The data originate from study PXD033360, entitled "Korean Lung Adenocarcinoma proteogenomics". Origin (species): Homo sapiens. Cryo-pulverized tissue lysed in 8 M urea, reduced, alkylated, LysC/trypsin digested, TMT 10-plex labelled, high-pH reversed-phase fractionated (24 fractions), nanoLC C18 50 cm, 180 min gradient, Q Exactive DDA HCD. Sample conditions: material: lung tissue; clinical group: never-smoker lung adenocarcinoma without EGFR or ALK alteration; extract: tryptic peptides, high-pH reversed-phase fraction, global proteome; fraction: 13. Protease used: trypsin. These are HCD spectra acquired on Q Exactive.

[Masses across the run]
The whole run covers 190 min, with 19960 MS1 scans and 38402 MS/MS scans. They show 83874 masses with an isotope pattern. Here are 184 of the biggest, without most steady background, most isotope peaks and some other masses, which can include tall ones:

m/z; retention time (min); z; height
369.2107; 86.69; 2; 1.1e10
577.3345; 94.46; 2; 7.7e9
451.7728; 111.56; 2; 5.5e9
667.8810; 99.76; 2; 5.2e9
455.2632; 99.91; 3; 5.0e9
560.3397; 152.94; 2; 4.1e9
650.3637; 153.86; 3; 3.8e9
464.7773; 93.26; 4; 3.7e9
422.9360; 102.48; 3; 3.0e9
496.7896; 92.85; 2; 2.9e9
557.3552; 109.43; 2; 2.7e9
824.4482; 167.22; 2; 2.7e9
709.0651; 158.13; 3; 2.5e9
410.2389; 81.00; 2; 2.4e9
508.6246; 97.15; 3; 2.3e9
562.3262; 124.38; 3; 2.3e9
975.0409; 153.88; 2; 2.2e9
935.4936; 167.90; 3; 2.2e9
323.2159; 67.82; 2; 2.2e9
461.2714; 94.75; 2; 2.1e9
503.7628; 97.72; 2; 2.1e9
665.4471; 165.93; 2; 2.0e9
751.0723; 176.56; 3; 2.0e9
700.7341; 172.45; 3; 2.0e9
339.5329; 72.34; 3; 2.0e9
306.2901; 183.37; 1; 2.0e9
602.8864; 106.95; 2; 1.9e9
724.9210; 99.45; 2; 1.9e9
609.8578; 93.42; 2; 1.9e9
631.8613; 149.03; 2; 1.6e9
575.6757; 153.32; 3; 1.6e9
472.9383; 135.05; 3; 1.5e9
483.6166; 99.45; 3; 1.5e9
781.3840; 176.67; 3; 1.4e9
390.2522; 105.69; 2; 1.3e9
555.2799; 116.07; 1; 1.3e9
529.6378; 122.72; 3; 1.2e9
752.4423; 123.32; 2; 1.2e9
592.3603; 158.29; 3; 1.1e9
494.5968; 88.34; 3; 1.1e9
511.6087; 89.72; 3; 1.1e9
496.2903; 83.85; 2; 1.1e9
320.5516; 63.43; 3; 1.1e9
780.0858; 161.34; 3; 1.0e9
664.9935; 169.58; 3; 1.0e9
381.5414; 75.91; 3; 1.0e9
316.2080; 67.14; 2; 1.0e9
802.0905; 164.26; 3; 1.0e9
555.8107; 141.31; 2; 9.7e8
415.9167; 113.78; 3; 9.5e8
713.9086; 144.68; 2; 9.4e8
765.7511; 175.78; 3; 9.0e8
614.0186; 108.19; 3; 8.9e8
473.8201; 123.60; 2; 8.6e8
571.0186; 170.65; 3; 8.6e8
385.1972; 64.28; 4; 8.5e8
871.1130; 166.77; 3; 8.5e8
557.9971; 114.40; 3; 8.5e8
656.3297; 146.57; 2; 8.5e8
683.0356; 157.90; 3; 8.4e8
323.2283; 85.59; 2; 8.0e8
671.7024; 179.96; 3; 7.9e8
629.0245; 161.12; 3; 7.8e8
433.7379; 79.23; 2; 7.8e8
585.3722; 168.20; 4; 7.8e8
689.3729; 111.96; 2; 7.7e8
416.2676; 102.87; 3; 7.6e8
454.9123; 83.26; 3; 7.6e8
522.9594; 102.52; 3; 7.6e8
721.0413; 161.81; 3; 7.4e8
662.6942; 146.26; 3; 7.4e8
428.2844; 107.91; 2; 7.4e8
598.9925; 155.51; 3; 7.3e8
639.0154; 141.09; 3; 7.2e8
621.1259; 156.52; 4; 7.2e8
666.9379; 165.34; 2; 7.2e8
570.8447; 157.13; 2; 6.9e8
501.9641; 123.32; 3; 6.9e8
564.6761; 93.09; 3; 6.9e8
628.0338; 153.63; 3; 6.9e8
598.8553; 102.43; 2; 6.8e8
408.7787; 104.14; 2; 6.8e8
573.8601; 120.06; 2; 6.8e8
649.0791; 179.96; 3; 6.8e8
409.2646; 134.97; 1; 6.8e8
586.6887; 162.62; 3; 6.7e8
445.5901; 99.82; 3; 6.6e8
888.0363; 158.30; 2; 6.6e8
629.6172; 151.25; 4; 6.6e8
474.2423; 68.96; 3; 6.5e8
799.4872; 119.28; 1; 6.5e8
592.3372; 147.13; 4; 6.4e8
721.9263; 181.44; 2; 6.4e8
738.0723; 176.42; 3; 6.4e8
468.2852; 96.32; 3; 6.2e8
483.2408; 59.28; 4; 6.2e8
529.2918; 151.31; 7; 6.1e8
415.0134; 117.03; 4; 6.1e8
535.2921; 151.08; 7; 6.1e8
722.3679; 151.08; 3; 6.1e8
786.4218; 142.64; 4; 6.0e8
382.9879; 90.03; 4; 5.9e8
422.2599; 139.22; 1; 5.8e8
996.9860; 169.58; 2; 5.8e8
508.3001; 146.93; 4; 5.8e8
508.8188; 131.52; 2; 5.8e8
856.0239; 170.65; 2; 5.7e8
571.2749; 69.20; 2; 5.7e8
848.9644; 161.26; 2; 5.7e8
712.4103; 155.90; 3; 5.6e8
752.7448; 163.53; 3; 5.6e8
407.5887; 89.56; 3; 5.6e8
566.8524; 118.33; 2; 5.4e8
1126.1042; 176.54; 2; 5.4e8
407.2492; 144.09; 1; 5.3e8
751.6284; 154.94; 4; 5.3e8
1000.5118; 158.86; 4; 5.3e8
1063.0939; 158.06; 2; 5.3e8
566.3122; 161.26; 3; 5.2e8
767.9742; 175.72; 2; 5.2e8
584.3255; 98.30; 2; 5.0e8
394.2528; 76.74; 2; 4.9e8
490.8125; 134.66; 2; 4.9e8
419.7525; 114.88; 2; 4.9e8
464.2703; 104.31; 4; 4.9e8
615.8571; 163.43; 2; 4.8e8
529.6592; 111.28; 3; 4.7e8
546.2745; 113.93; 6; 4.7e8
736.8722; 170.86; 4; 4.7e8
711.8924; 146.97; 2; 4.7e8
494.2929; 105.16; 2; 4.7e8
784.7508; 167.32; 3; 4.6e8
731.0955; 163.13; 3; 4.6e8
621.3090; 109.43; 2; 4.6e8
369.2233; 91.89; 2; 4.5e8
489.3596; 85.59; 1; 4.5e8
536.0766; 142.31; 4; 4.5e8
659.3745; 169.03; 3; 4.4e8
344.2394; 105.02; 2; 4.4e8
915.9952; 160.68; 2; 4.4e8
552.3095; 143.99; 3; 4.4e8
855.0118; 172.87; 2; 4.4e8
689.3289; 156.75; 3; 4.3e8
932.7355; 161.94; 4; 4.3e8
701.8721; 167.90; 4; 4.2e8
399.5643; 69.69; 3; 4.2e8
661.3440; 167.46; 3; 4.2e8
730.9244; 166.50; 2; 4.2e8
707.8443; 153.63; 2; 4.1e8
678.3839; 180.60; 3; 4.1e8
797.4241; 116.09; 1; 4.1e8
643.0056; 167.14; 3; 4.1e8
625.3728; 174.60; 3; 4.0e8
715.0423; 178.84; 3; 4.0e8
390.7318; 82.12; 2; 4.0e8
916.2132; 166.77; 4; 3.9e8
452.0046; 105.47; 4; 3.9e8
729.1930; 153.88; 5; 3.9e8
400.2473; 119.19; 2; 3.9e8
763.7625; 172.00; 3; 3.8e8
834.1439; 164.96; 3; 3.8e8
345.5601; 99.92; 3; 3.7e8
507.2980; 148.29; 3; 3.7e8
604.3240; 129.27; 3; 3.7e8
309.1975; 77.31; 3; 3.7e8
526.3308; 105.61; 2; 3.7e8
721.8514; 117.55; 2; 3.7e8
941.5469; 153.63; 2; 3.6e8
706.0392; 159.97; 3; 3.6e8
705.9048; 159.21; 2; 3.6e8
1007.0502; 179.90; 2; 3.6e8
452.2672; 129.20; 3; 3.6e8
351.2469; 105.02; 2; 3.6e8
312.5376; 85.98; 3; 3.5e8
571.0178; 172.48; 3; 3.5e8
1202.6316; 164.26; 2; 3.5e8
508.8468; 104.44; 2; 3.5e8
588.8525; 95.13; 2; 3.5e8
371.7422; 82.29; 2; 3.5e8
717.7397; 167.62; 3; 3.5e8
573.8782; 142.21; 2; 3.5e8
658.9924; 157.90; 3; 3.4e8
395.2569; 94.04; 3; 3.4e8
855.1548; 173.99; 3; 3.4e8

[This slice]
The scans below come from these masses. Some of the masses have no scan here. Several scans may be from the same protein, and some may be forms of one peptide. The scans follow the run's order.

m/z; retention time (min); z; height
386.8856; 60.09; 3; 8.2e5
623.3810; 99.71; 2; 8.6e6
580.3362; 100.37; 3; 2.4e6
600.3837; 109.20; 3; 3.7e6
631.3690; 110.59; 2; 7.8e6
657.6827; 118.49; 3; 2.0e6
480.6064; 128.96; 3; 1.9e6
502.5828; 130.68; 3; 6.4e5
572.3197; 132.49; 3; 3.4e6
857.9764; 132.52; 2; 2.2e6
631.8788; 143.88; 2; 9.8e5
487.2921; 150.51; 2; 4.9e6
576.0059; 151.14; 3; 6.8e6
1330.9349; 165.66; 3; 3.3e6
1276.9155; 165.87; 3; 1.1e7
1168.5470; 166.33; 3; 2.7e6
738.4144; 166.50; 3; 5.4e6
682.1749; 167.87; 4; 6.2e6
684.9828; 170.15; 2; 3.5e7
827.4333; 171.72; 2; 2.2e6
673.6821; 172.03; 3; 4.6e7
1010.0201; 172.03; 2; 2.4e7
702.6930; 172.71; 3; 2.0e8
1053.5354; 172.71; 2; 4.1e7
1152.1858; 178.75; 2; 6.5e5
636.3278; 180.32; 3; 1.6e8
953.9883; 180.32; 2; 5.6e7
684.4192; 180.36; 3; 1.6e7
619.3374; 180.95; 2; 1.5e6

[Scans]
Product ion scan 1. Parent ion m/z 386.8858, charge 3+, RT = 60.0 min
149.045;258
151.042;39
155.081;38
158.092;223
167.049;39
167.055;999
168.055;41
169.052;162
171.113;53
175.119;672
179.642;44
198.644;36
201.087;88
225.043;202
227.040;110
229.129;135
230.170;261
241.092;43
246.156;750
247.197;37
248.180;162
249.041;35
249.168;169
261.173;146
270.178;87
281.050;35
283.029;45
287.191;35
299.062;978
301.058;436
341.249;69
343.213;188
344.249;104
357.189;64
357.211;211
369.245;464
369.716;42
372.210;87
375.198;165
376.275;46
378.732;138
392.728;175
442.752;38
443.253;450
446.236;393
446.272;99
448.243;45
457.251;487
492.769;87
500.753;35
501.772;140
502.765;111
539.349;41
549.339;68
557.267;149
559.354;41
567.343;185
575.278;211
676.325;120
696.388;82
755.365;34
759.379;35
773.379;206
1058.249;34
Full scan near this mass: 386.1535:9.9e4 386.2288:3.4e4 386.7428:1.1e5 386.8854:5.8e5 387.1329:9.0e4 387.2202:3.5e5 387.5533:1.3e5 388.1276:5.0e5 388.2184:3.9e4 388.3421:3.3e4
Candidate: [TMT6plex]-RPTEAEAR, probability 0.99
Protein: Latent-transforming growth factor beta-binding protein 2 (LTBP2, Q14767)
Identified fragments:
  158.09 y1-NH3
  175.12 y1
  229.13 y2-NH3
  230.17 intact tag
  246.16 y2
  357.19 y3-H2O
  357.21 b4²⁺
  375.20 y3
  392.73 b5²⁺
  446.24 y4
  448.24 b6-H2O²⁺
  457.25 b6²⁺
  492.77 b7²⁺
  557.27 y5-H2O
  567.34 b3-NH3
  575.28 y5
  676.33 y6
  696.39 b4-NH3
  755.37 y7-H2O
  773.38 y7

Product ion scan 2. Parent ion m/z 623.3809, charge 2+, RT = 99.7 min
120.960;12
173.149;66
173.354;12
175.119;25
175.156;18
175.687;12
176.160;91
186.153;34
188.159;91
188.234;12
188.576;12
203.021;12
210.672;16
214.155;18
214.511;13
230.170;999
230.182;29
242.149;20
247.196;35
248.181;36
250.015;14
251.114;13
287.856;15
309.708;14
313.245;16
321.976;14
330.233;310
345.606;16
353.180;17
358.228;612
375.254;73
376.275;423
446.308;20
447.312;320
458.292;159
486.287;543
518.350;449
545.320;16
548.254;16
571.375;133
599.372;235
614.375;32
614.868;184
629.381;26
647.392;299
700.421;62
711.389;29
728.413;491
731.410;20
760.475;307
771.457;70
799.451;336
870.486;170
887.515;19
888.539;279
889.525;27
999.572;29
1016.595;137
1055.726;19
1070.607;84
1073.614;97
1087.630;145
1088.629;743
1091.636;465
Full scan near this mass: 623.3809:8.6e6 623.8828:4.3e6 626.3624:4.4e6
Candidate: [TMT6plex]-QQLEAAK[TMT6plex], probability 0.99
Protein: Ankyrin repeat and MYND domain-containing protein 2 (ANKMY2, Q8IV38)
Identified fragments:
  214.16 int. QL-CO
  230.17 intact tag
  242.15 int. QL
  330.23 a1
  358.23 b1
  376.28 y1
  447.31 y2
  458.29 a2
  486.29 b2
  518.35 y3
  571.38 a3
  599.37 b3
  614.38 precursor-H2O²⁺
  614.87 precursor-NH3²⁺
  629.38 y4-H2O
  647.39 y4
  700.42 a4
  711.39 b4-NH3
  728.41 b4
  760.48 y5
  771.46 a5
  799.45 b5
  870.49 b6
  888.54 y6

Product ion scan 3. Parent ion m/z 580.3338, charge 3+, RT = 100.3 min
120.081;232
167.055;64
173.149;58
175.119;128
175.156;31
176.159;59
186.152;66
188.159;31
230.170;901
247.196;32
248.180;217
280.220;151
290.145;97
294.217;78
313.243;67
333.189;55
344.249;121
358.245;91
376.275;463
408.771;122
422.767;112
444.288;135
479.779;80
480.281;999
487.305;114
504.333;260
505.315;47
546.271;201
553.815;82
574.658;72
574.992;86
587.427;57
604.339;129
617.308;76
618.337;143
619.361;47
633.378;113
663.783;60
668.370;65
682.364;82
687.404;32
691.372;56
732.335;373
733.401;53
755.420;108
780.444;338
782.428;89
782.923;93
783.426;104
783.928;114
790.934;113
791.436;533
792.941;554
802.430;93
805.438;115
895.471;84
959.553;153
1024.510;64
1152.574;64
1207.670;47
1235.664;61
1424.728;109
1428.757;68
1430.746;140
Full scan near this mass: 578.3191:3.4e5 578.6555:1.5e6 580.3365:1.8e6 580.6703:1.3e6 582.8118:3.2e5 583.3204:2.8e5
Candidate: [TMT6plex]-K[TMT6plex]QEDFEQK[TMT6plex], probability 0.99
Protein: Protein KRI1 homolog (KRI1, Q8N9T8)
Identified fragments:
  120.08 F immonium
  230.17 intact tag
  294.22 b1²⁺
  358.25 b2²⁺
  376.28 y1
  422.77 b3²⁺
  480.28 b4²⁺
  487.31 y2-NH3
  504.33 y2
  553.82 b5²⁺
  574.66 precursor-NH3³⁺
  574.99 precursor-NH3³⁺ 13C
  587.43 b1
  618.34 b6²⁺
  633.38 y3
  682.36 b7²⁺
  780.44 y4
  895.47 y5
  959.55 b4
  1024.51 y6
  1152.57 y7
  1207.67 a6
  1235.66 b6
Apparently also in the isolation window: [TMT6plex]-NSDADFQNNEK[TMT6plex] (3+), giving y2 505.32, b3 546.27, b4 617.31, y3 619.36, b5 732.34, y4 733.40

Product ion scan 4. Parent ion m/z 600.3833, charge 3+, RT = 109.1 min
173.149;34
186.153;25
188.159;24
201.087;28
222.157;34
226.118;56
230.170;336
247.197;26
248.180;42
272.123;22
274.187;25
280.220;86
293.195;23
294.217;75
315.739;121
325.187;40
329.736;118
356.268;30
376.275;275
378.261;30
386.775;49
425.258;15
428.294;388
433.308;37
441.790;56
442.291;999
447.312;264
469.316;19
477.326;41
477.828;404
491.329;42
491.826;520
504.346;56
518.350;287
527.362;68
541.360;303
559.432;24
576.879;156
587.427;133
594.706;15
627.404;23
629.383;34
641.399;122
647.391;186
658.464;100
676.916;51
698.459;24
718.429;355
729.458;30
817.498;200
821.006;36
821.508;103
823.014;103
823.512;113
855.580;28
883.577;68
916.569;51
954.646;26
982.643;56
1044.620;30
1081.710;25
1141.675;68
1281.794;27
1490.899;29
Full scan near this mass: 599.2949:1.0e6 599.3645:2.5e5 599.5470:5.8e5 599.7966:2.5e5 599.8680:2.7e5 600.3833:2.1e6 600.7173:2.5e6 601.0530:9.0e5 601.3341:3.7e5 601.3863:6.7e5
Candidate: [TMT6plex]-K[TMT6plex]APQVVAEAAK[TMT6plex], probability 0.99
Protein: H/ACA ribonucleoprotein complex subunit DKC1 (DKC1, O60832)
Identified fragments:
  201.09 int. AE
  226.12 int. PQ
  230.17 intact tag
  272.12 int. AEA
  294.22 b1²⁺
  325.19 int. PQV
  329.74 b2²⁺
  376.28 y1
  378.26 b3²⁺
  442.29 b4²⁺
  447.31 y2
  491.83 b5²⁺
  518.35 y3
  541.36 b6²⁺
  559.43 a1
  576.88 b7²⁺
  587.43 b1
  594.71 precursor-NH3³⁺
  629.38 y4-H2O
  641.40 b8²⁺
  647.39 y4
  658.46 b2
  676.92 b9²⁺
  718.43 y5
  817.50 y6
  855.58 a4
  883.58 b4
  916.57 y7
  954.65 a5
  982.64 b5
  1044.62 y8
  1081.71 b6
  1141.68 y9
  1281.79 b8

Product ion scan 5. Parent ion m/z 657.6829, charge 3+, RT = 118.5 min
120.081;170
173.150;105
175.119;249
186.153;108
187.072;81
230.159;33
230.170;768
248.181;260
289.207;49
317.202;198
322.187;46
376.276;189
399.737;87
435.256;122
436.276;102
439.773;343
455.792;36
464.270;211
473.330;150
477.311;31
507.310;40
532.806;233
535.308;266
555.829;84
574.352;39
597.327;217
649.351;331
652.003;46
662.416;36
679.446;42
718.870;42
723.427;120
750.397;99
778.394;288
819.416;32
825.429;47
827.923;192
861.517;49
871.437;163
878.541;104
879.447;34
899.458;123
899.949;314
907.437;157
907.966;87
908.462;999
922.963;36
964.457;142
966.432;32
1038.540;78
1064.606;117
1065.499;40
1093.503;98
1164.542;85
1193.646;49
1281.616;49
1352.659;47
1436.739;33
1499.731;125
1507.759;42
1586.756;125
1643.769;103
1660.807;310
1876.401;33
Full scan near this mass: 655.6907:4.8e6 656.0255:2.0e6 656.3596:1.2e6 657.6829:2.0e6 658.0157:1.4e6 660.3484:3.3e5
Candidate: [TMT6plex]-SFANEEGEAQK[TMT6plex]FR, probability 0.99
Protein: Antigen peptide transporter 1 (TAP1, Q03518)
Identified fragments:
  120.08 F immonium
  175.12 y1
  187.07 int. EG
  230.17 intact tag
  289.21 a1
  317.20 b1
  322.19 y2
  436.28 a2
  439.77 y5²⁺
  464.27 b2
  507.31 a3
  532.81 y7²⁺
  535.31 b3
  597.33 y8²⁺
  649.35 b4
  652.00 precursor-NH3³⁺
  662.42 y3-NH3
  679.45 y3
  718.87 y10²⁺
  750.40 a5
  778.39 b5
  819.42 y12-NH3²⁺
  825.43 b11²⁺
  827.92 y12²⁺
  861.52 y5-NH3
  878.54 y5
  879.45 a6
  907.44 b6
  964.46 b7
  1064.61 y7
  1065.50 a8
  1093.50 b8
  1164.54 b9
  1193.65 y8
  1436.74 y10
  1507.76 y11

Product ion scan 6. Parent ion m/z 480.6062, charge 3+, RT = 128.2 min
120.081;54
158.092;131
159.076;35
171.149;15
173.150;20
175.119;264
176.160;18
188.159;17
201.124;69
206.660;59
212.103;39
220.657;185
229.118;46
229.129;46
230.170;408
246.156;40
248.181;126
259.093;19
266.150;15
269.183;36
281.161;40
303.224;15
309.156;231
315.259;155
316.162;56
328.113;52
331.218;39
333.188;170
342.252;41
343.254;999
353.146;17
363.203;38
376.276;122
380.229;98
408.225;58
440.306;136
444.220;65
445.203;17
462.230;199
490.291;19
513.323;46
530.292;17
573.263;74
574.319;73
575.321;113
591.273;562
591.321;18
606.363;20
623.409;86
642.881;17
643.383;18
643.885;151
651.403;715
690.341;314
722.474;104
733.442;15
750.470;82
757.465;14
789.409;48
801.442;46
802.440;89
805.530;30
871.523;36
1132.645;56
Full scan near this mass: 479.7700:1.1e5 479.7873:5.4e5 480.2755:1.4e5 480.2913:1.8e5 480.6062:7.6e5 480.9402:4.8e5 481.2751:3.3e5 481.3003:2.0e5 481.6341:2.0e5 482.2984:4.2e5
Candidate: [TMT6plex]-LPPNVVEESAR, probability 0.99
Protein: Alpha-2-macroglobulin (A2M, P01023)
Identified fragments:
  158.09 y1-NH3
  159.08 int. SA
  175.12 y1
  201.12 int. VE-CO
  212.10 int. PN
  229.12 int. VE
  229.13 y2-NH3
  230.17 intact tag
  246.16 y2
  259.09 int. EE
  309.16 int. PPN
  315.26 a1
  316.16 y3-NH3
  333.19 y3
  343.25 b1
  408.23 int. PPNV
  440.31 b2
  444.22 y4-H2O
  445.20 y4-NH3
  462.23 y4
  573.26 y5-H2O
  591.27 y5
  623.41 a4
  651.40 b4
  690.34 y6
  722.47 a5
  733.44 b5-NH3
  750.47 b5
  789.41 y7

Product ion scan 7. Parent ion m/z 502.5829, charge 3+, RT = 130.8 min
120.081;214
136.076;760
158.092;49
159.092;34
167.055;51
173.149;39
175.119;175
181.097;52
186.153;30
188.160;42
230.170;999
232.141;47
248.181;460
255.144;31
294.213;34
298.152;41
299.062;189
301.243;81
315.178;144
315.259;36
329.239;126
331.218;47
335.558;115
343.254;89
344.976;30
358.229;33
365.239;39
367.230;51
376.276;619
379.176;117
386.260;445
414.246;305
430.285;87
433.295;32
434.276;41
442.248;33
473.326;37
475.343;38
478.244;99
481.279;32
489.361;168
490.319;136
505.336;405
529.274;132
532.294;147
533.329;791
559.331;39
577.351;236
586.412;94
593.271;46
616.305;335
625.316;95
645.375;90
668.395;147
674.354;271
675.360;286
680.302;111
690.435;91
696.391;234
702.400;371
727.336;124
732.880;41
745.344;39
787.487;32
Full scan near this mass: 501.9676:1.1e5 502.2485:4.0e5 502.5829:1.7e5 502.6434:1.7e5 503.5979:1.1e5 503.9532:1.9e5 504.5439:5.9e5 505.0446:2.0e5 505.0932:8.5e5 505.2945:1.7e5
Candidate: [TMT6plex]-VGFYESDVM[Oxidation]GR via the M+1 peak, probability 0.99
Protein: Alpha-2-macroglobulin (A2M, P01023)
Identified fragments:
  120.08 F immonium
  136.08 Y immonium
  158.09 y1-NH3
  175.12 y1
  230.17 intact tag
  232.14 y2
  301.24 a1
  315.18 y3-CH4SO
  329.24 b1
  379.18 y3
  386.26 b2
  414.25 y4-CH4SO
  478.24 y4
  505.34 a3
  529.27 y5-CH4SO
  533.33 b3
  593.27 y5
  616.31 y6-CH4SO
  668.40 a4
  680.30 y6
  696.39 b4
  745.34 y7-CH4SO

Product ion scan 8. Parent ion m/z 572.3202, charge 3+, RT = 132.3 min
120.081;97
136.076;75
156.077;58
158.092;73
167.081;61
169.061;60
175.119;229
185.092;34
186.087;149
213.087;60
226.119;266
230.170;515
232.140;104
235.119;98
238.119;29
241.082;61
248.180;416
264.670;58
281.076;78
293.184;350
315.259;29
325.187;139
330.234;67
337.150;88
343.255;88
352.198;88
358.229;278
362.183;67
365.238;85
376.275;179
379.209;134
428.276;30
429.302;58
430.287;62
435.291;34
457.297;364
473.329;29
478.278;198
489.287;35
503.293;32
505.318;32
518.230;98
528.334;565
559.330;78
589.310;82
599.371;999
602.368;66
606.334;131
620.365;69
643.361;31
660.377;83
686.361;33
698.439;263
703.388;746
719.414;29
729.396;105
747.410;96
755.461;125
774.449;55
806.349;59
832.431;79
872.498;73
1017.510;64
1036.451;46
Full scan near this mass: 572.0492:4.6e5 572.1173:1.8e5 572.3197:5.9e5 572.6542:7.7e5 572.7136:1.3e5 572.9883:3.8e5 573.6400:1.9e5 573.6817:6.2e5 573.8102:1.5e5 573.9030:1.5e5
Candidate: [TMT6plex]-QVAAVGQEPQVFGR, probability 0.99
Protein: Antigen peptide transporter 1 (TAP1, Q03518)
Identified fragments:
  120.08 F immonium
  158.09 y1-NH3
  175.12 y1
  186.09 int. GQ
  226.12 int. PQ
  230.17 intact tag
  232.14 y2
  325.19 int. PQV
  330.23 a1
  352.20 y6²⁺
  358.23 b1
  362.18 y3-NH3
  379.21 y3
  429.30 a2
  457.30 b2
  478.28 y4
  528.33 b3
  589.31 y5-NH3
  599.37 b4
  606.33 y5
  686.36 y6-NH3
  698.44 b5
  703.39 y6
  755.46 b6
  832.43 y7
  1017.51 y9

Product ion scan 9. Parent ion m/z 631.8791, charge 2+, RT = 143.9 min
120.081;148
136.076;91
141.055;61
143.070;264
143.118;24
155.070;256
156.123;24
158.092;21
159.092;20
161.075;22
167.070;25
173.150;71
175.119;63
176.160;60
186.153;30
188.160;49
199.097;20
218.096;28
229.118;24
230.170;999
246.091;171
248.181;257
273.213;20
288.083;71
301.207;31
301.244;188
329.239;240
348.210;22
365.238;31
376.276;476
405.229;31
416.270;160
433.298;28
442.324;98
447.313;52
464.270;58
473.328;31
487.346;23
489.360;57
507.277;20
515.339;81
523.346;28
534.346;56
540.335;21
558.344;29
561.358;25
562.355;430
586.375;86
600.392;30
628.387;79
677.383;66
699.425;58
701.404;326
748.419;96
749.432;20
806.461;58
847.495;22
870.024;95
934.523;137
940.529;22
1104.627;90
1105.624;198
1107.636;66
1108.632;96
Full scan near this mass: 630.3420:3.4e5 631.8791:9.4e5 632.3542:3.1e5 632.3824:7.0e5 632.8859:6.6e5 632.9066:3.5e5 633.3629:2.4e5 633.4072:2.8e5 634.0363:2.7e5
Candidate: [TMT6plex]-VSVADWK[TMT6plex], probability 0.99
Protein: Eukaryotic translation initiation factor 2-alpha kinase 3 (EIF2AK3, Q9NZJ5)
Identified fragments:
  159.09 W immonium
  230.17 intact tag
  301.24 a1
  329.24 b1
  376.28 y1
  416.27 b2
  487.35 a3
  515.34 b3
  562.36 y2
  586.38 b4
  677.38 y3
  701.40 b5
  748.42 y4
  847.50 y5
  934.52 y6

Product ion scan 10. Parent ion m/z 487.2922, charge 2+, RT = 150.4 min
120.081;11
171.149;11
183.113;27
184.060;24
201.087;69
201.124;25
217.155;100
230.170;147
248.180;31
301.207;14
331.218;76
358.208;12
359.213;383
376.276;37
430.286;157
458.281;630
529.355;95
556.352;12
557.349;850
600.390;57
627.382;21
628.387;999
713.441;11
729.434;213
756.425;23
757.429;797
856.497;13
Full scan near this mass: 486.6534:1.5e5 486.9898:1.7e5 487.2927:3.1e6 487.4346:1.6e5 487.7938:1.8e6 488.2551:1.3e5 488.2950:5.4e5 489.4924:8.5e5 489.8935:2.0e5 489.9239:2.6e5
Candidate: [TMT6plex]-EVVAEVV, probability 0.99
Protein: H/ACA ribonucleoprotein complex subunit DKC1 (DKC1, O60832)
Identified fragments:
  201.09 int. AE
  217.16 y2
  230.17 intact tag
  331.22 a1
  359.21 b1
  430.29 a2
  458.28 b2
  529.36 a3
  557.35 b3
  600.39 a4
  628.39 b4
  729.43 a5
  757.43 b5
  856.50 b6

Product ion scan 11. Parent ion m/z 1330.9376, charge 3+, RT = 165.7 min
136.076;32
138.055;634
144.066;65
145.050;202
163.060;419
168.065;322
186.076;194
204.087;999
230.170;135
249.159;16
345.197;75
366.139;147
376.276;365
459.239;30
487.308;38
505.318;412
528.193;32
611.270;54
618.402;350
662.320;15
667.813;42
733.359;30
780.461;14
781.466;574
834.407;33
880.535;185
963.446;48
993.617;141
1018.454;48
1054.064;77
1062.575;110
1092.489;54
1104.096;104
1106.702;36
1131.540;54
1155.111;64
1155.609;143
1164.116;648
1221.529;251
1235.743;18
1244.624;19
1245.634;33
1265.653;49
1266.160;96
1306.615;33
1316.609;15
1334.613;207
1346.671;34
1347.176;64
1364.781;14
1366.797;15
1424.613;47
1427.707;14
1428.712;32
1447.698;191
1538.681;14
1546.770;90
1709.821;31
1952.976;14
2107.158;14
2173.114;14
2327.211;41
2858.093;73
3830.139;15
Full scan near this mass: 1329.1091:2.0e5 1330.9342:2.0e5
Candidate: [TMT6plex]-DN[Glycan:HexNAc2Hex9]ATEEEILVYLEK[TMT6plex] via the M+2 peak, probability 0.90
Protein: Prosaposin (PSAP, P07602)
Identified fragments:
  136.08 Y immonium
  138.06 ox HexNAc fragment
  144.07 ox HexNAc fragment
  168.07 ox HexNAc-2H2O
  186.08 ox HexNAc-H2O
  204.09 ox HexNAc
  230.17 intact tag
  345.20 b1
  366.14 ox HexHexNAc
  376.28 y1
  459.24 b2
  487.31 y2-H2O
  505.32 y2
  528.19 ox Hex2HexNAc
  618.40 y3
  781.47 y4
  880.54 y5
  993.62 y6
  1018.45 b7
  1062.58 Y0²⁺
  1106.70 y7
  1131.54 b8
  1164.12 Y1²⁺
  1235.74 y8
  1244.62 b9
  1245.63 b9 13C
  1265.65 Y2²⁺
  1266.16 Y2²⁺ 13C
  1346.67 Y3²⁺
  1347.18 Y3²⁺ 13C
  1364.78 y9
  1427.71 Y4²⁺
  2327.21 Y1

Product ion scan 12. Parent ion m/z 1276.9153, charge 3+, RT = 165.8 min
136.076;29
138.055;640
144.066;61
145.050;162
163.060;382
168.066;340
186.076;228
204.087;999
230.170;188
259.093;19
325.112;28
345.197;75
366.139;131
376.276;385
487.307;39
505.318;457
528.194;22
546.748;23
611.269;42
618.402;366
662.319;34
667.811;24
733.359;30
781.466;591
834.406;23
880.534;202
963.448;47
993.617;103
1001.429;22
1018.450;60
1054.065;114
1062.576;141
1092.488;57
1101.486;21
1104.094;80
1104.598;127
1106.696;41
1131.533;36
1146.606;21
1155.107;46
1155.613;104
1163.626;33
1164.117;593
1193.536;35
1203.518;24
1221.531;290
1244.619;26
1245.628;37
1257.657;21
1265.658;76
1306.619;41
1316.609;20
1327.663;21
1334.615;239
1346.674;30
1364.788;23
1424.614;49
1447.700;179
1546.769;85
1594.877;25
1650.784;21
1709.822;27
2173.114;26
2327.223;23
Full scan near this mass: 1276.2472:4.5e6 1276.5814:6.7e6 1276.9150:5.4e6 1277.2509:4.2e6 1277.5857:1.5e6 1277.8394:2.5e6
Candidate: [TMT6plex]-DN[Glycan:HexNAc2Hex8]ATEEEILVYLEK[TMT6plex] via the M+2 peak, probability 0.90
Protein: Prosaposin (PSAP, P07602)
Identified fragments:
  136.08 Y immonium
  138.06 ox HexNAc fragment
  144.07 ox HexNAc fragment
  168.07 ox HexNAc-2H2O
  186.08 ox HexNAc-H2O
  204.09 ox HexNAc
  230.17 intact tag
  259.09 int. EE
  345.20 b1
  366.14 ox HexHexNAc
  376.28 y1
  487.31 y2-H2O
  505.32 y2
  528.19 ox Hex2HexNAc
  618.40 y3
  781.47 y4
  880.53 y5
  993.62 y6
  1001.43 b7-NH3
  1018.45 b7
  1062.58 Y0²⁺
  1106.70 y7
  1131.53 b8
  1164.12 Y1²⁺
  1244.62 b9
  1245.63 b9 13C
  1265.66 Y2²⁺
  1346.67 Y3²⁺
  1364.79 y9
  1594.88 y11
  2327.22 Y1

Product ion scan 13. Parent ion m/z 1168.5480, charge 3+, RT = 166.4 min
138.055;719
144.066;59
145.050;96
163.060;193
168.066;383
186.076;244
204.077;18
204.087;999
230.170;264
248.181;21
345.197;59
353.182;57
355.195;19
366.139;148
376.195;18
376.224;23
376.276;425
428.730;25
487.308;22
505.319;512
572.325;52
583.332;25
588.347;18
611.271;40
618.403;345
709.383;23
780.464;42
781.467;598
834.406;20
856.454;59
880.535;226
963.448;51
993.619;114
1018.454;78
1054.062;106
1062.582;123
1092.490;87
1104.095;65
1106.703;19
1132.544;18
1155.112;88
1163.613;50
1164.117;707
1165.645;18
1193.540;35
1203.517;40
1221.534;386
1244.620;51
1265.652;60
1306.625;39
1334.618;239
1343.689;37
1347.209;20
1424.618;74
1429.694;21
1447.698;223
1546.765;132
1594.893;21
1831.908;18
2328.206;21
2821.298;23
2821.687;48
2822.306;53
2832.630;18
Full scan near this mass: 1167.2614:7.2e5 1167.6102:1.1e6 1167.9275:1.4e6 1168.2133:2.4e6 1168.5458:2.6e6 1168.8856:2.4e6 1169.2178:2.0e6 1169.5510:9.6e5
Candidate: [TMT6plex]-DN[Glycan:HexNAc2Hex6]ATEEEILVYLEK[TMT6plex] via the M+1 peak, probability 0.90
Protein: Prosaposin (PSAP, P07602)
Identified fragments:
  138.06 ox HexNAc fragment
  144.07 ox HexNAc fragment
  168.07 ox HexNAc-2H2O
  186.08 ox HexNAc-H2O
  204.09 ox HexNAc
  230.17 intact tag
  345.20 b1
  366.14 ox HexHexNAc
  376.22 int. LVY
  376.28 y1
  487.31 y2-H2O
  505.32 y2
  618.40 y3
  781.47 y4
  880.54 y5
  993.62 y6
  1018.45 b7
  1062.58 Y0²⁺
  1106.70 y7
  1164.12 Y1²⁺
  1244.62 b9
  1265.65 Y2²⁺
  1343.69 b10

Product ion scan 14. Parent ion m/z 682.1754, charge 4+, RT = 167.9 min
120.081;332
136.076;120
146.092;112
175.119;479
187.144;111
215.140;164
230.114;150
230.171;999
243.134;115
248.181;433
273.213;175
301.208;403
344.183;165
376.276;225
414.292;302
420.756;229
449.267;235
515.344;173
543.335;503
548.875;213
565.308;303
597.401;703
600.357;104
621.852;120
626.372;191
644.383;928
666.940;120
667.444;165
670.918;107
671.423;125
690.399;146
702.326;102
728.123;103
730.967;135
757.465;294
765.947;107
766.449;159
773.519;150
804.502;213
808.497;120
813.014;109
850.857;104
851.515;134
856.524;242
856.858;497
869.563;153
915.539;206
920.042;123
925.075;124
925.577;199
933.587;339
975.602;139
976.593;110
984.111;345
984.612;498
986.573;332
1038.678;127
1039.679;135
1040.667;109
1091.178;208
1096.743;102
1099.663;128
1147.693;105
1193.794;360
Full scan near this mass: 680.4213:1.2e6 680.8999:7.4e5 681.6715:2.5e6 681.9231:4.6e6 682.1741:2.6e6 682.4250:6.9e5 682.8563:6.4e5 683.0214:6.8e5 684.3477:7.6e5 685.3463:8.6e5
Candidate: [TMT6plex]-ALETLTGALFQRPPLIAAVK[TMT6plex]R via the M+2 peak, probability 0.99
Protein: H/ACA ribonucleoprotein complex subunit DKC1 (DKC1, O60832)
Identified fragments:
  120.08 F immonium
  175.12 y1
  187.14 int. TL-CO
  215.14 int. TL
  230.11 int. TGA
  230.17 intact tag
  243.13 int. LE
  273.21 a1
  301.21 b1
  344.18 int. LET
  414.29 b2
  515.34 a3
  543.34 b3
  548.88 y8²⁺
  597.40 y9²⁺
  626.37 b4-H2O
  644.38 b4
  666.94 y10-NH3²⁺
  667.44 y10-NH3²⁺ 13C
  730.97 y11-NH3²⁺
  757.47 b5
  765.95 b12²⁺
  766.45 b12²⁺ 13C
  773.52 y5
  804.50 y12-NH3²⁺
  808.50 y20³⁺
  813.01 y12²⁺
  869.56 y13²⁺
  915.54 b7
  925.08 y15-NH3²⁺
  925.58 y15-NH3²⁺ 13C
  933.59 y15²⁺
  975.60 y16-NH3²⁺
  984.11 y16²⁺
  984.61 y16²⁺ 13C
  986.57 b8
  1091.18 y18²⁺
  1096.74 y8
  1099.66 b9
  1193.79 y9

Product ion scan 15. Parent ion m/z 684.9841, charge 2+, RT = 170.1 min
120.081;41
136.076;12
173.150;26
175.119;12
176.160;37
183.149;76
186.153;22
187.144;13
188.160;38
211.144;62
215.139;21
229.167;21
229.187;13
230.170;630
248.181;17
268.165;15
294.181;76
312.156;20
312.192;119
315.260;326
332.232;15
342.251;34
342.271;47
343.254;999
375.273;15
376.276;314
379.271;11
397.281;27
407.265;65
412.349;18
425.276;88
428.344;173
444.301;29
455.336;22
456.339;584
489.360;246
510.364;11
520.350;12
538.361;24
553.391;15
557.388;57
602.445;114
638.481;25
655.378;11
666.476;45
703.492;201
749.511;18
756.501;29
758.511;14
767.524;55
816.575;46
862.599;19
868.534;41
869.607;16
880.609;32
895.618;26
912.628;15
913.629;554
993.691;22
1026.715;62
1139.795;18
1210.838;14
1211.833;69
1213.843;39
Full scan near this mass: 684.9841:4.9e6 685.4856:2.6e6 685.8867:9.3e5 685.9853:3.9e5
Candidate: [TMT6plex]-LIPITIIK[TMT6plex], probability 0.99
Protein: Target of Nesh-SH3 (ABI3BP, Q7Z7G0)
Identified fragments:
  183.15 int. IP-CO
  187.14 int. IT-CO
  211.14 int. IP
  215.14 int. IT
  230.17 intact tag
  294.18 int. PIT-H2O
  312.19 int. PIT
  315.26 a1
  343.25 b1
  376.28 y1
  425.28 int. IPIT
  428.34 a2
  456.34 b2
  489.36 y2
  538.36 int. PITII
  553.39 b3
  602.45 y3
  638.48 a4
  666.48 b4
  703.49 y4
  749.51 b5-H2O
  767.52 b5
  816.58 y5
  862.60 b6-H2O
  880.61 b6
  895.62 y6-H2O
  913.63 y6
  993.69 b7
  1026.72 y7

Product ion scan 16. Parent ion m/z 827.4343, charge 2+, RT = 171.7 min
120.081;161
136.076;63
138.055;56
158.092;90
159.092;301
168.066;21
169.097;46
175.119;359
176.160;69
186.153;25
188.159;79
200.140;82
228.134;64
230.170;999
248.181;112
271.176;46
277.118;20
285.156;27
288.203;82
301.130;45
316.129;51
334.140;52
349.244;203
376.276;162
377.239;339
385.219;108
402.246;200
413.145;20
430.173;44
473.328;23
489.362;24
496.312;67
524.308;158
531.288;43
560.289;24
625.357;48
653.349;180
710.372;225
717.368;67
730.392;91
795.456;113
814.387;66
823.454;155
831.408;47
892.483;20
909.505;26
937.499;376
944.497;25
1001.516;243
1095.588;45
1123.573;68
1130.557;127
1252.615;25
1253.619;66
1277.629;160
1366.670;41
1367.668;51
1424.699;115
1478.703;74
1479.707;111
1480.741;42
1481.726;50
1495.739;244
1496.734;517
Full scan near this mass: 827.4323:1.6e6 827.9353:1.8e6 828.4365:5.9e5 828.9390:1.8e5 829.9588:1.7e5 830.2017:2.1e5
Candidate: [TMT6plex]-FFEGLNWENIR, probability 0.99
Protein: Serine/threonine-protein kinase MRCK beta (CDC42BPB, Q9Y5S2)
Identified fragments:
  120.08 F immonium
  158.09 y1-NH3
  159.09 W immonium
  175.12 y1
  200.14 int. LN-CO
  228.13 int. LN
  230.17 intact tag
  271.18 y2-NH3
  277.12 int. FE
  285.16 int. GLN
  288.20 y2
  301.13 int. NW
  316.13 int. WE
  334.14 int. FEG
  349.24 a1
  377.24 b1
  385.22 y3-NH3
  402.25 y3
  430.17 int. NWE
  496.31 a2
  524.31 b2
  531.29 y4
  625.36 a3
  653.35 b3
  710.37 b4
  717.37 y5
  795.46 a5
  814.39 y6-NH3
  823.45 b5
  831.41 y6
  909.51 a6
  937.50 b6
  944.50 y7
  1001.52 y8
  1095.59 a7
  1123.57 b7
  1130.56 y9
  1252.62 b8
  1277.63 y10
  1366.67 b9
  1367.67 b9 13C

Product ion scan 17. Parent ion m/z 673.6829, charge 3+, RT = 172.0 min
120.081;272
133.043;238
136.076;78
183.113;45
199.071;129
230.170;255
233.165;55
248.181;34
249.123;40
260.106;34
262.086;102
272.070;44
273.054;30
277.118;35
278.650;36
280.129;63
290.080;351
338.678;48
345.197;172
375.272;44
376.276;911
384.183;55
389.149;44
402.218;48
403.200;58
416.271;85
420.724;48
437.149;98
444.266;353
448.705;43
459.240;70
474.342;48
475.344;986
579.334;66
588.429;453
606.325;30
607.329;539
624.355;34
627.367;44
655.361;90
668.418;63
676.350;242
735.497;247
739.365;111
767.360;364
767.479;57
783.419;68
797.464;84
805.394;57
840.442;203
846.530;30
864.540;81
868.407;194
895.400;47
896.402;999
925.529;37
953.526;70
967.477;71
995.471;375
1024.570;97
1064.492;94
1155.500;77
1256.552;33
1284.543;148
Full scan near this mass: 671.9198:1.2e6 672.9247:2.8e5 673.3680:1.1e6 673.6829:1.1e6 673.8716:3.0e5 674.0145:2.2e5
Candidate: [TMT6plex]-DVYC[Carbamidomethyl]EVC[Carbamidomethyl]EFLVK[TMT6plex], probability 0.99
Protein: Prosaposin (PSAP, P07602)
Identified fragments:
  120.08 F immonium
  133.04 C(cam) immonium
  136.08 Y immonium
  230.17 intact tag
  249.12 int. EF-CO
  260.11 int. VC[Carbamidomethyl]
  262.09 int. C[Carbamidomethyl]E-CO
  272.07 int. C[Carbamidomethyl]E-H2O
  277.12 int. EF
  290.08 int. C[Carbamidomethyl]E
  345.20 b1
  376.28 y1
  389.15 int. C[Carbamidomethyl]EV
  416.27 a2
  437.15 int. C[Carbamidomethyl]EF
  444.27 b2
  475.34 y2
  579.33 a3
  588.43 y3
  607.33 b3
  735.50 y4
  739.37 a4
  767.36 b4
  846.53 y5-H2O
  864.54 y5
  868.41 a5
  896.40 b5
  967.48 a6
  995.47 b6
  1024.57 y6
  1155.50 b7
  1256.55 a8
  1284.54 b8

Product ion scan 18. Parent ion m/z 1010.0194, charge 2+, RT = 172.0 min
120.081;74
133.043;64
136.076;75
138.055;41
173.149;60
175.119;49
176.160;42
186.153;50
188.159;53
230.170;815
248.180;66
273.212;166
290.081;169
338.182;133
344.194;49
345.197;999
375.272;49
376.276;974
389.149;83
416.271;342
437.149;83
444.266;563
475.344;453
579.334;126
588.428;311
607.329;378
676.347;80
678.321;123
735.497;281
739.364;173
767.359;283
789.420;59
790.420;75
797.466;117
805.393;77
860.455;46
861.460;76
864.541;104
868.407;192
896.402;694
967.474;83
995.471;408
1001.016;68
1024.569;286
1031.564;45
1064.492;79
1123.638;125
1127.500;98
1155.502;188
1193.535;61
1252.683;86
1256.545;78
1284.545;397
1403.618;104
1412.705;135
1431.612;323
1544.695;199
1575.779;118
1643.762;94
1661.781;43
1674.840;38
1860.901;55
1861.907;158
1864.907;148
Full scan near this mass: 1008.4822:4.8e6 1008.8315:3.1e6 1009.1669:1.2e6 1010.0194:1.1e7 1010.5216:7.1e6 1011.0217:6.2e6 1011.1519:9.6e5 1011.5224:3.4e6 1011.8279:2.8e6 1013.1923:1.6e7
The same neutral mass as scan 17, in a different charge state and at about the same time. The peaks in common include scan 17's b7, b8, y1, y2, y3, y4, y5 and y6.
Candidate: [TMT6plex]-DVYC[Carbamidomethyl]EVC[Carbamidomethyl]EFLVK[TMT6plex], probability 0.99
Protein: Prosaposin (PSAP, P07602)
Identified fragments:
  120.08 F immonium
  133.04 C(cam) immonium
  136.08 Y immonium
  230.17 intact tag
  290.08 int. C[Carbamidomethyl]E
  345.20 b1
  376.28 y1
  389.15 int. C[Carbamidomethyl]EV
  416.27 a2
  437.15 int. C[Carbamidomethyl]EF
  444.27 b2
  475.34 y2
  579.33 a3
  588.43 y3
  607.33 b3
  735.50 y4
  739.36 a4
  767.36 b4
  864.54 y5
  868.41 a5
  896.40 b5
  967.47 a6
  995.47 b6
  1001.02 precursor-H2O²⁺
  1024.57 y6
  1123.64 y7
  1127.50 a7
  1155.50 b7
  1252.68 y8
  1256.55 a8
  1284.55 b8
  1403.62 a9
  1412.71 y9
  1431.61 b9
  1544.70 b10
  1575.78 y10
  1643.76 b11
  1674.84 y11

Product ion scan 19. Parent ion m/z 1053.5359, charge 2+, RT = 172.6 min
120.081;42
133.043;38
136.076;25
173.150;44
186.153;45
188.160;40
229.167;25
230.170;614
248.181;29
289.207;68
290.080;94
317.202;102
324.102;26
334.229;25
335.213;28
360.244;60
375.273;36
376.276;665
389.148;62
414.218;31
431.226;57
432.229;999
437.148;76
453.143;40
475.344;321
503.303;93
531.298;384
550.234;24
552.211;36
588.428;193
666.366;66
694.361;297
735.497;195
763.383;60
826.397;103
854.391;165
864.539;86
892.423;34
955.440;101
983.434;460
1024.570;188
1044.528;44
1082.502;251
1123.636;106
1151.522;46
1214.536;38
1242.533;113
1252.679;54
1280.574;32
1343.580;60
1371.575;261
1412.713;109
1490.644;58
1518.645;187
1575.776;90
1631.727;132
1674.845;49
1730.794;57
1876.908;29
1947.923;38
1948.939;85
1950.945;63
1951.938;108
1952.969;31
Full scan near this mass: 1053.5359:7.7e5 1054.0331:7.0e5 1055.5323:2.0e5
Relative to scan 17, the neutral mass is about 87.03 Da heavier. Shared peaks include that scan's y1, y2, y3, y4, y5 and y6. Shifted by that mass: scan 17's b1 to 432.23 (b2 here), b2 to 531.30 (b3 here), b3 to 694.36 (b4 here), b4 to 854.39 (b5 here), b5 to 983.43 (b6 here).
Candidate: [TMT6plex]-SDVYC[Carbamidomethyl]EVC[Carbamidomethyl]EFLVK[TMT6plex], probability 0.99
Protein: Prosaposin (PSAP, P07602)
Identified fragments:
  120.08 F immonium
  133.04 C(cam) immonium
  136.08 Y immonium
  230.17 intact tag
  289.21 a1
  290.08 int. C[Carbamidomethyl]E
  317.20 b1
  324.10 int. YC[Carbamidomethyl]
  376.28 y1
  389.15 int. C[Carbamidomethyl]EV
  414.22 b2-H2O
  432.23 b2
  437.15 int. C[Carbamidomethyl]EF
  453.14 int. YC[Carbamidomethyl]E
  475.34 y2
  503.30 a3
  531.30 b3
  550.23 int. C[Carbamidomethyl]EFL
  552.21 int. VYC[Carbamidomethyl]E
  588.43 y3
  666.37 a4
  694.36 b4
  735.50 y4
  826.40 a5
  854.39 b5
  864.54 y5
  955.44 a6
  983.43 b6
  1024.57 y6
  1044.53 precursor-H2O²⁺
  1082.50 b7
  1123.64 y7
  1214.54 a8
  1242.53 b8
  1252.68 y8
  1343.58 a9
  1371.58 b9
  1412.71 y9
  1490.64 a10
  1518.65 b10
  1575.78 y10
  1631.73 b11
  1674.85 y11
  1730.79 b12

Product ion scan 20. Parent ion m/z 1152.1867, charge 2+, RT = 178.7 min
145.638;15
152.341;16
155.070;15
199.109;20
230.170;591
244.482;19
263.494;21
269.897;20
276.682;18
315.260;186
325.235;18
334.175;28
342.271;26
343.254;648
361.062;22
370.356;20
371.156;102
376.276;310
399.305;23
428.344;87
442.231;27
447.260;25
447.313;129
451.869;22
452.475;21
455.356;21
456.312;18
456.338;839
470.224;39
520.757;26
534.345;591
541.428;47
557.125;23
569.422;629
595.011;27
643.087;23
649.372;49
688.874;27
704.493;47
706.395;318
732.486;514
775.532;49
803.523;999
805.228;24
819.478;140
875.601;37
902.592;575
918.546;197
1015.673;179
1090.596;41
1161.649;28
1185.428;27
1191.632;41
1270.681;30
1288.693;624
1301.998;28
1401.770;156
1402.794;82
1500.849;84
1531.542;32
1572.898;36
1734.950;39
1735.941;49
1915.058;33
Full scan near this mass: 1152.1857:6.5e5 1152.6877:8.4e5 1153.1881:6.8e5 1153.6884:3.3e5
Candidate: [TMT6plex]-LLIYAVLPTGDVIGDSAK[TMT6plex], probability 0.99
Protein: Alpha-2-macroglobulin (A2M, P01023)
Identified fragments:
  199.11 int. PT
  230.17 intact tag
  315.26 a1
  334.18 int. YAV
  343.25 b1
  371.16 int. PTGD
  376.28 y1
  428.34 a2
  447.26 int. IYAV
  447.31 y2
  456.34 b2
  470.22 int. PTGDV
  534.35 y3
  541.43 a3
  569.42 b3
  649.37 y4
  704.49 a4
  706.40 y5
  732.49 b4
  775.53 a5
  803.52 b5
  819.48 y6
  902.59 b6
  918.55 y7
  1015.67 b7
  1090.60 y9
  1191.63 y10
  1270.68 y11-H2O
  1288.69 y11
  1401.77 y12
  1500.85 y13
  1734.95 y15
  1735.94 y15 13C

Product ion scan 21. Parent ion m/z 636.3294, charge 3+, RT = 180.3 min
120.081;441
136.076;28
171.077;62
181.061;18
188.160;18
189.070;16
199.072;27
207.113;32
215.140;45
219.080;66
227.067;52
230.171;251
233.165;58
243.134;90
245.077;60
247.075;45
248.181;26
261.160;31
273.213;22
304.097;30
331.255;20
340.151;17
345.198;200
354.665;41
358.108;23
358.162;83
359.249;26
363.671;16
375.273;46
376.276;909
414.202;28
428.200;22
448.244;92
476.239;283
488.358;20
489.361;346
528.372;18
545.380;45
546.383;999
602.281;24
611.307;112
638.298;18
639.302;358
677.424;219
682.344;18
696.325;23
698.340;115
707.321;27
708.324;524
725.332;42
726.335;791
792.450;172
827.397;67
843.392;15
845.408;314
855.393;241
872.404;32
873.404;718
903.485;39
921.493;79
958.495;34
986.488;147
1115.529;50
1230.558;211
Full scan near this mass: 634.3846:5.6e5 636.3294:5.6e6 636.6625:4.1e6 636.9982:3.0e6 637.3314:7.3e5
Candidate: [TMT6plex]-DMYSFLEDMGLK[TMT6plex], probability 0.99
Protein: Alpha-2-macroglobulin (A2M, P01023)
Identified fragments:
  120.08 F immonium
  136.08 Y immonium
  189.07 int. MG
  215.14 int. LE-CO
  219.08 int. DM-CO
  227.07 int. ED-H2O
  230.17 intact tag
  233.17 int. FL-CO
  243.13 int. LE
  245.08 int. ED
  247.08 int. DM
  261.16 int. FL
  304.10 int. DMG
  340.15 int. LED-H2O
  345.20 b1
  358.16 int. LED
  359.25 y1-NH3
  376.28 y1
  448.24 a2
  476.24 b2
  489.36 y2
  528.37 y3-H2O
  546.38 y3
  611.31 a3
  639.30 b3
  677.42 y4
  698.34 a4
  708.32 b4-H2O
  726.34 b4
  792.45 y5
  845.41 a5
  855.39 b5-H2O
  873.40 b5
  903.49 y6-H2O
  921.49 y6
  958.50 a6
  986.49 b6
  1115.53 b7
  1230.56 b8

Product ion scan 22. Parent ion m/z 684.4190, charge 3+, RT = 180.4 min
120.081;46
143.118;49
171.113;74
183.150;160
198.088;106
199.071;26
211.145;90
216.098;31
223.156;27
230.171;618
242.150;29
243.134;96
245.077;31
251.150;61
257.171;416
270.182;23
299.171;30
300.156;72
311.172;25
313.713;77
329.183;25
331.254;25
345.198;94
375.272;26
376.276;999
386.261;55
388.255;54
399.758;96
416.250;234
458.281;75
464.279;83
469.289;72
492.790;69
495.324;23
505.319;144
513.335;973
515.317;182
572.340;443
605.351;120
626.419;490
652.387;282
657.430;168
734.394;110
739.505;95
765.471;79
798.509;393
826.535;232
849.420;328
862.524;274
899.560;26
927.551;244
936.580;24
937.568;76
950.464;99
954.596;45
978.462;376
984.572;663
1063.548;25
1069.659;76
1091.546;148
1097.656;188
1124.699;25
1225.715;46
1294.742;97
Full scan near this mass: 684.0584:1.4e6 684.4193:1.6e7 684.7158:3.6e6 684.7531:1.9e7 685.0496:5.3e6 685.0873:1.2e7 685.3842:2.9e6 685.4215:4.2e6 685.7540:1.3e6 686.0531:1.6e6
Candidate: [TMT6plex]-WVGILEGLQSILHK[TMT6plex], probability 0.99
Protein: Serine/threonine-protein kinase MRCK beta (CDC42BPB, Q9Y5S2)
Identified fragments:
  143.12 int. GI-CO
  171.11 int. GI
  198.09 int. QS-H2O
  216.10 int. QS
  223.16 int. LH-CO
  230.17 intact tag
  242.15 int. LQ
  243.13 int. LE
  251.15 int. LH
  257.17 y2²⁺
  270.18 int. VGI
  299.17 int. GLQ
  300.16 int. LEG
  311.17 int. LQS-H2O
  313.71 y3²⁺
  329.18 int. LQS
  376.28 y1
  388.26 a1
  416.25 b1
  469.29 y6-NH3²⁺
  495.32 y2-H2O
  513.34 y2
  515.32 b2
  572.34 b3
  626.42 y3
  739.51 y4
  798.51 b5
  826.54 y5
  899.56 a6
  927.55 b6
  936.58 y6-H2O
  937.57 y6-NH3
  954.60 y6
  984.57 b7
  1069.66 a8
  1097.66 b8
  1124.70 y8
  1225.72 b9
  1294.74 b10-H2O

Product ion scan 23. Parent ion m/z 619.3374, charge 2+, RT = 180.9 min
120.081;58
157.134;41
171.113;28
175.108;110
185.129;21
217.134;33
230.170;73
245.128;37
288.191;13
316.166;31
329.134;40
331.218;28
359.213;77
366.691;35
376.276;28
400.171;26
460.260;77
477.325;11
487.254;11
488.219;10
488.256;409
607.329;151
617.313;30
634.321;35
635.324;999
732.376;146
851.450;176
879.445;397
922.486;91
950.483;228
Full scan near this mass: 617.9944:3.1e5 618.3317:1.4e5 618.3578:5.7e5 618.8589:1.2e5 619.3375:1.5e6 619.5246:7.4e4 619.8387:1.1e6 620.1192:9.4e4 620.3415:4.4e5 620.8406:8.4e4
Candidate: [TMT6plex]-EEFPFALGV, probability 0.99
Protein: Alpha-2-macroglobulin (A2M, P01023)
Identified fragments:
  120.08 F immonium
  157.13 int. AL-CO
  171.11 int. LG
  175.11 y2
  185.13 int. AL
  217.13 int. FP-CO
  230.17 intact tag
  245.13 int. FP
  288.19 y3
  316.17 int. PFA
  331.22 a1
  359.21 b1
  460.26 a2
  488.26 b2
  607.33 a3
  617.31 b3-H2O
  635.32 b3
  732.38 b4
  851.45 a5
  879.45 b5
  922.49 a6
  950.48 b6

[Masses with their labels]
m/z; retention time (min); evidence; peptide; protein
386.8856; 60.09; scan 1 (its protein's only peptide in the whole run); [TMT6plex]-RPTEAEAR; LTBP2 (rests on one peptide)
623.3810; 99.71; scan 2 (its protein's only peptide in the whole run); [TMT6plex]-QQLEAAK[TMT6plex]; ANKMY2 (rests on one peptide)
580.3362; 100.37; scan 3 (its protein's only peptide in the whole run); [TMT6plex]-K[TMT6plex]QEDFEQK[TMT6plex]; KRI1 (rests on one peptide)
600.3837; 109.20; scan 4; [TMT6plex]-K[TMT6plex]APQVVAEAAK[TMT6plex]; DKC1
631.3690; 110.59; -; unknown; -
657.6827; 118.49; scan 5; [TMT6plex]-SFANEEGEAQK[TMT6plex]FR; TAP1
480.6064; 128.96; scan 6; [TMT6plex]-LPPNVVEESAR; A2M
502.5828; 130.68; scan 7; [TMT6plex]-VGFYESDVM[Oxidation]GR via the M+1 peak; A2M
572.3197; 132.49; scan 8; [TMT6plex]-QVAAVGQEPQVFGR; TAP1
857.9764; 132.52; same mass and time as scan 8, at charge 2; [TMT6plex]-QVAAVGQEPQVFGR; TAP1
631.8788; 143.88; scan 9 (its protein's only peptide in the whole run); [TMT6plex]-VSVADWK[TMT6plex]; EIF2AK3 (rests on one peptide)
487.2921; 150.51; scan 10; [TMT6plex]-EVVAEVV; DKC1
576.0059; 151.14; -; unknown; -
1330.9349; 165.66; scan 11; [TMT6plex]-DN[Glycan:HexNAc2Hex9]ATEEEILVYLEK[TMT6plex] via the M+2 peak; PSAP
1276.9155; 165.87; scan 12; [TMT6plex]-DN[Glycan:HexNAc2Hex8]ATEEEILVYLEK[TMT6plex] via the M+2 peak; PSAP
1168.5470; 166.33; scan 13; [TMT6plex]-DN[Glycan:HexNAc2Hex6]ATEEEILVYLEK[TMT6plex] via the M+1 peak; PSAP
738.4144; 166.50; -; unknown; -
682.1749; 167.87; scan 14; [TMT6plex]-ALETLTGALFQRPPLIAAVK[TMT6plex]R via the M+2 peak; DKC1
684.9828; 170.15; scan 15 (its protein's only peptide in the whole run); [TMT6plex]-LIPITIIK[TMT6plex]; ABI3BP (rests on one peptide)
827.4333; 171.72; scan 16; [TMT6plex]-FFEGLNWENIR; CDC42BPB
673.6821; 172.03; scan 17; [TMT6plex]-DVYC[Carbamidomethyl]EVC[Carbamidomethyl]EFLVK[TMT6plex]; PSAP
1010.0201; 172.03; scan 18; [TMT6plex]-DVYC[Carbamidomethyl]EVC[Carbamidomethyl]EFLVK[TMT6plex]; PSAP
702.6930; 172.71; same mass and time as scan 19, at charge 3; [TMT6plex]-SDVYC[Carbamidomethyl]EVC[Carbamidomethyl]EFLVK[TMT6plex]; PSAP
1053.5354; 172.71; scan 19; [TMT6plex]-SDVYC[Carbamidomethyl]EVC[Carbamidomethyl]EFLVK[TMT6plex]; PSAP
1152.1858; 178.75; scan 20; [TMT6plex]-LLIYAVLPTGDVIGDSAK[TMT6plex]; A2M
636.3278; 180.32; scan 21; [TMT6plex]-DMYSFLEDMGLK[TMT6plex]; A2M
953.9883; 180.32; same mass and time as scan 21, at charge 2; [TMT6plex]-DMYSFLEDMGLK[TMT6plex]; A2M
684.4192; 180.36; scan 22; [TMT6plex]-WVGILEGLQSILHK[TMT6plex]; CDC42BPB
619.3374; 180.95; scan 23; [TMT6plex]-EEFPFALGV; A2M

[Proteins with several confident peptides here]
- Scans 4, 10 and 14: 3 peptides of H/ACA ribonucleoprotein complex subunit DKC1 (DKC1, O60832). These scans cover residues 172-192 and 426-443 of its 514 residues.
- Scans 5 and 8: 2 peptides of Antigen peptide transporter 1 (TAP1, Q03518). These scans cover residues 379-391 and 580-593 of its 748 residues.
- Scans 6, 7, 20, 21 and 23: 5 peptides of Alpha-2-macroglobulin (A2M, P01023). These scans cover residues 540-557, 665-676, 705-715, 935-945 and 1337-1345 of its 1474 residues.
- Scans 11, 12, 13, 17, 18 and 19: 3 peptides of Prosaposin (PSAP, P07602). These scans cover residues 79-92 and 311-323 of its 524 residues.
- Scans 16 and 22: 2 peptides of Serine/threonine-protein kinase MRCK beta (CDC42BPB, Q9Y5S2). These scans cover residues 341-351 and 1205-1218 of its 1711 residues.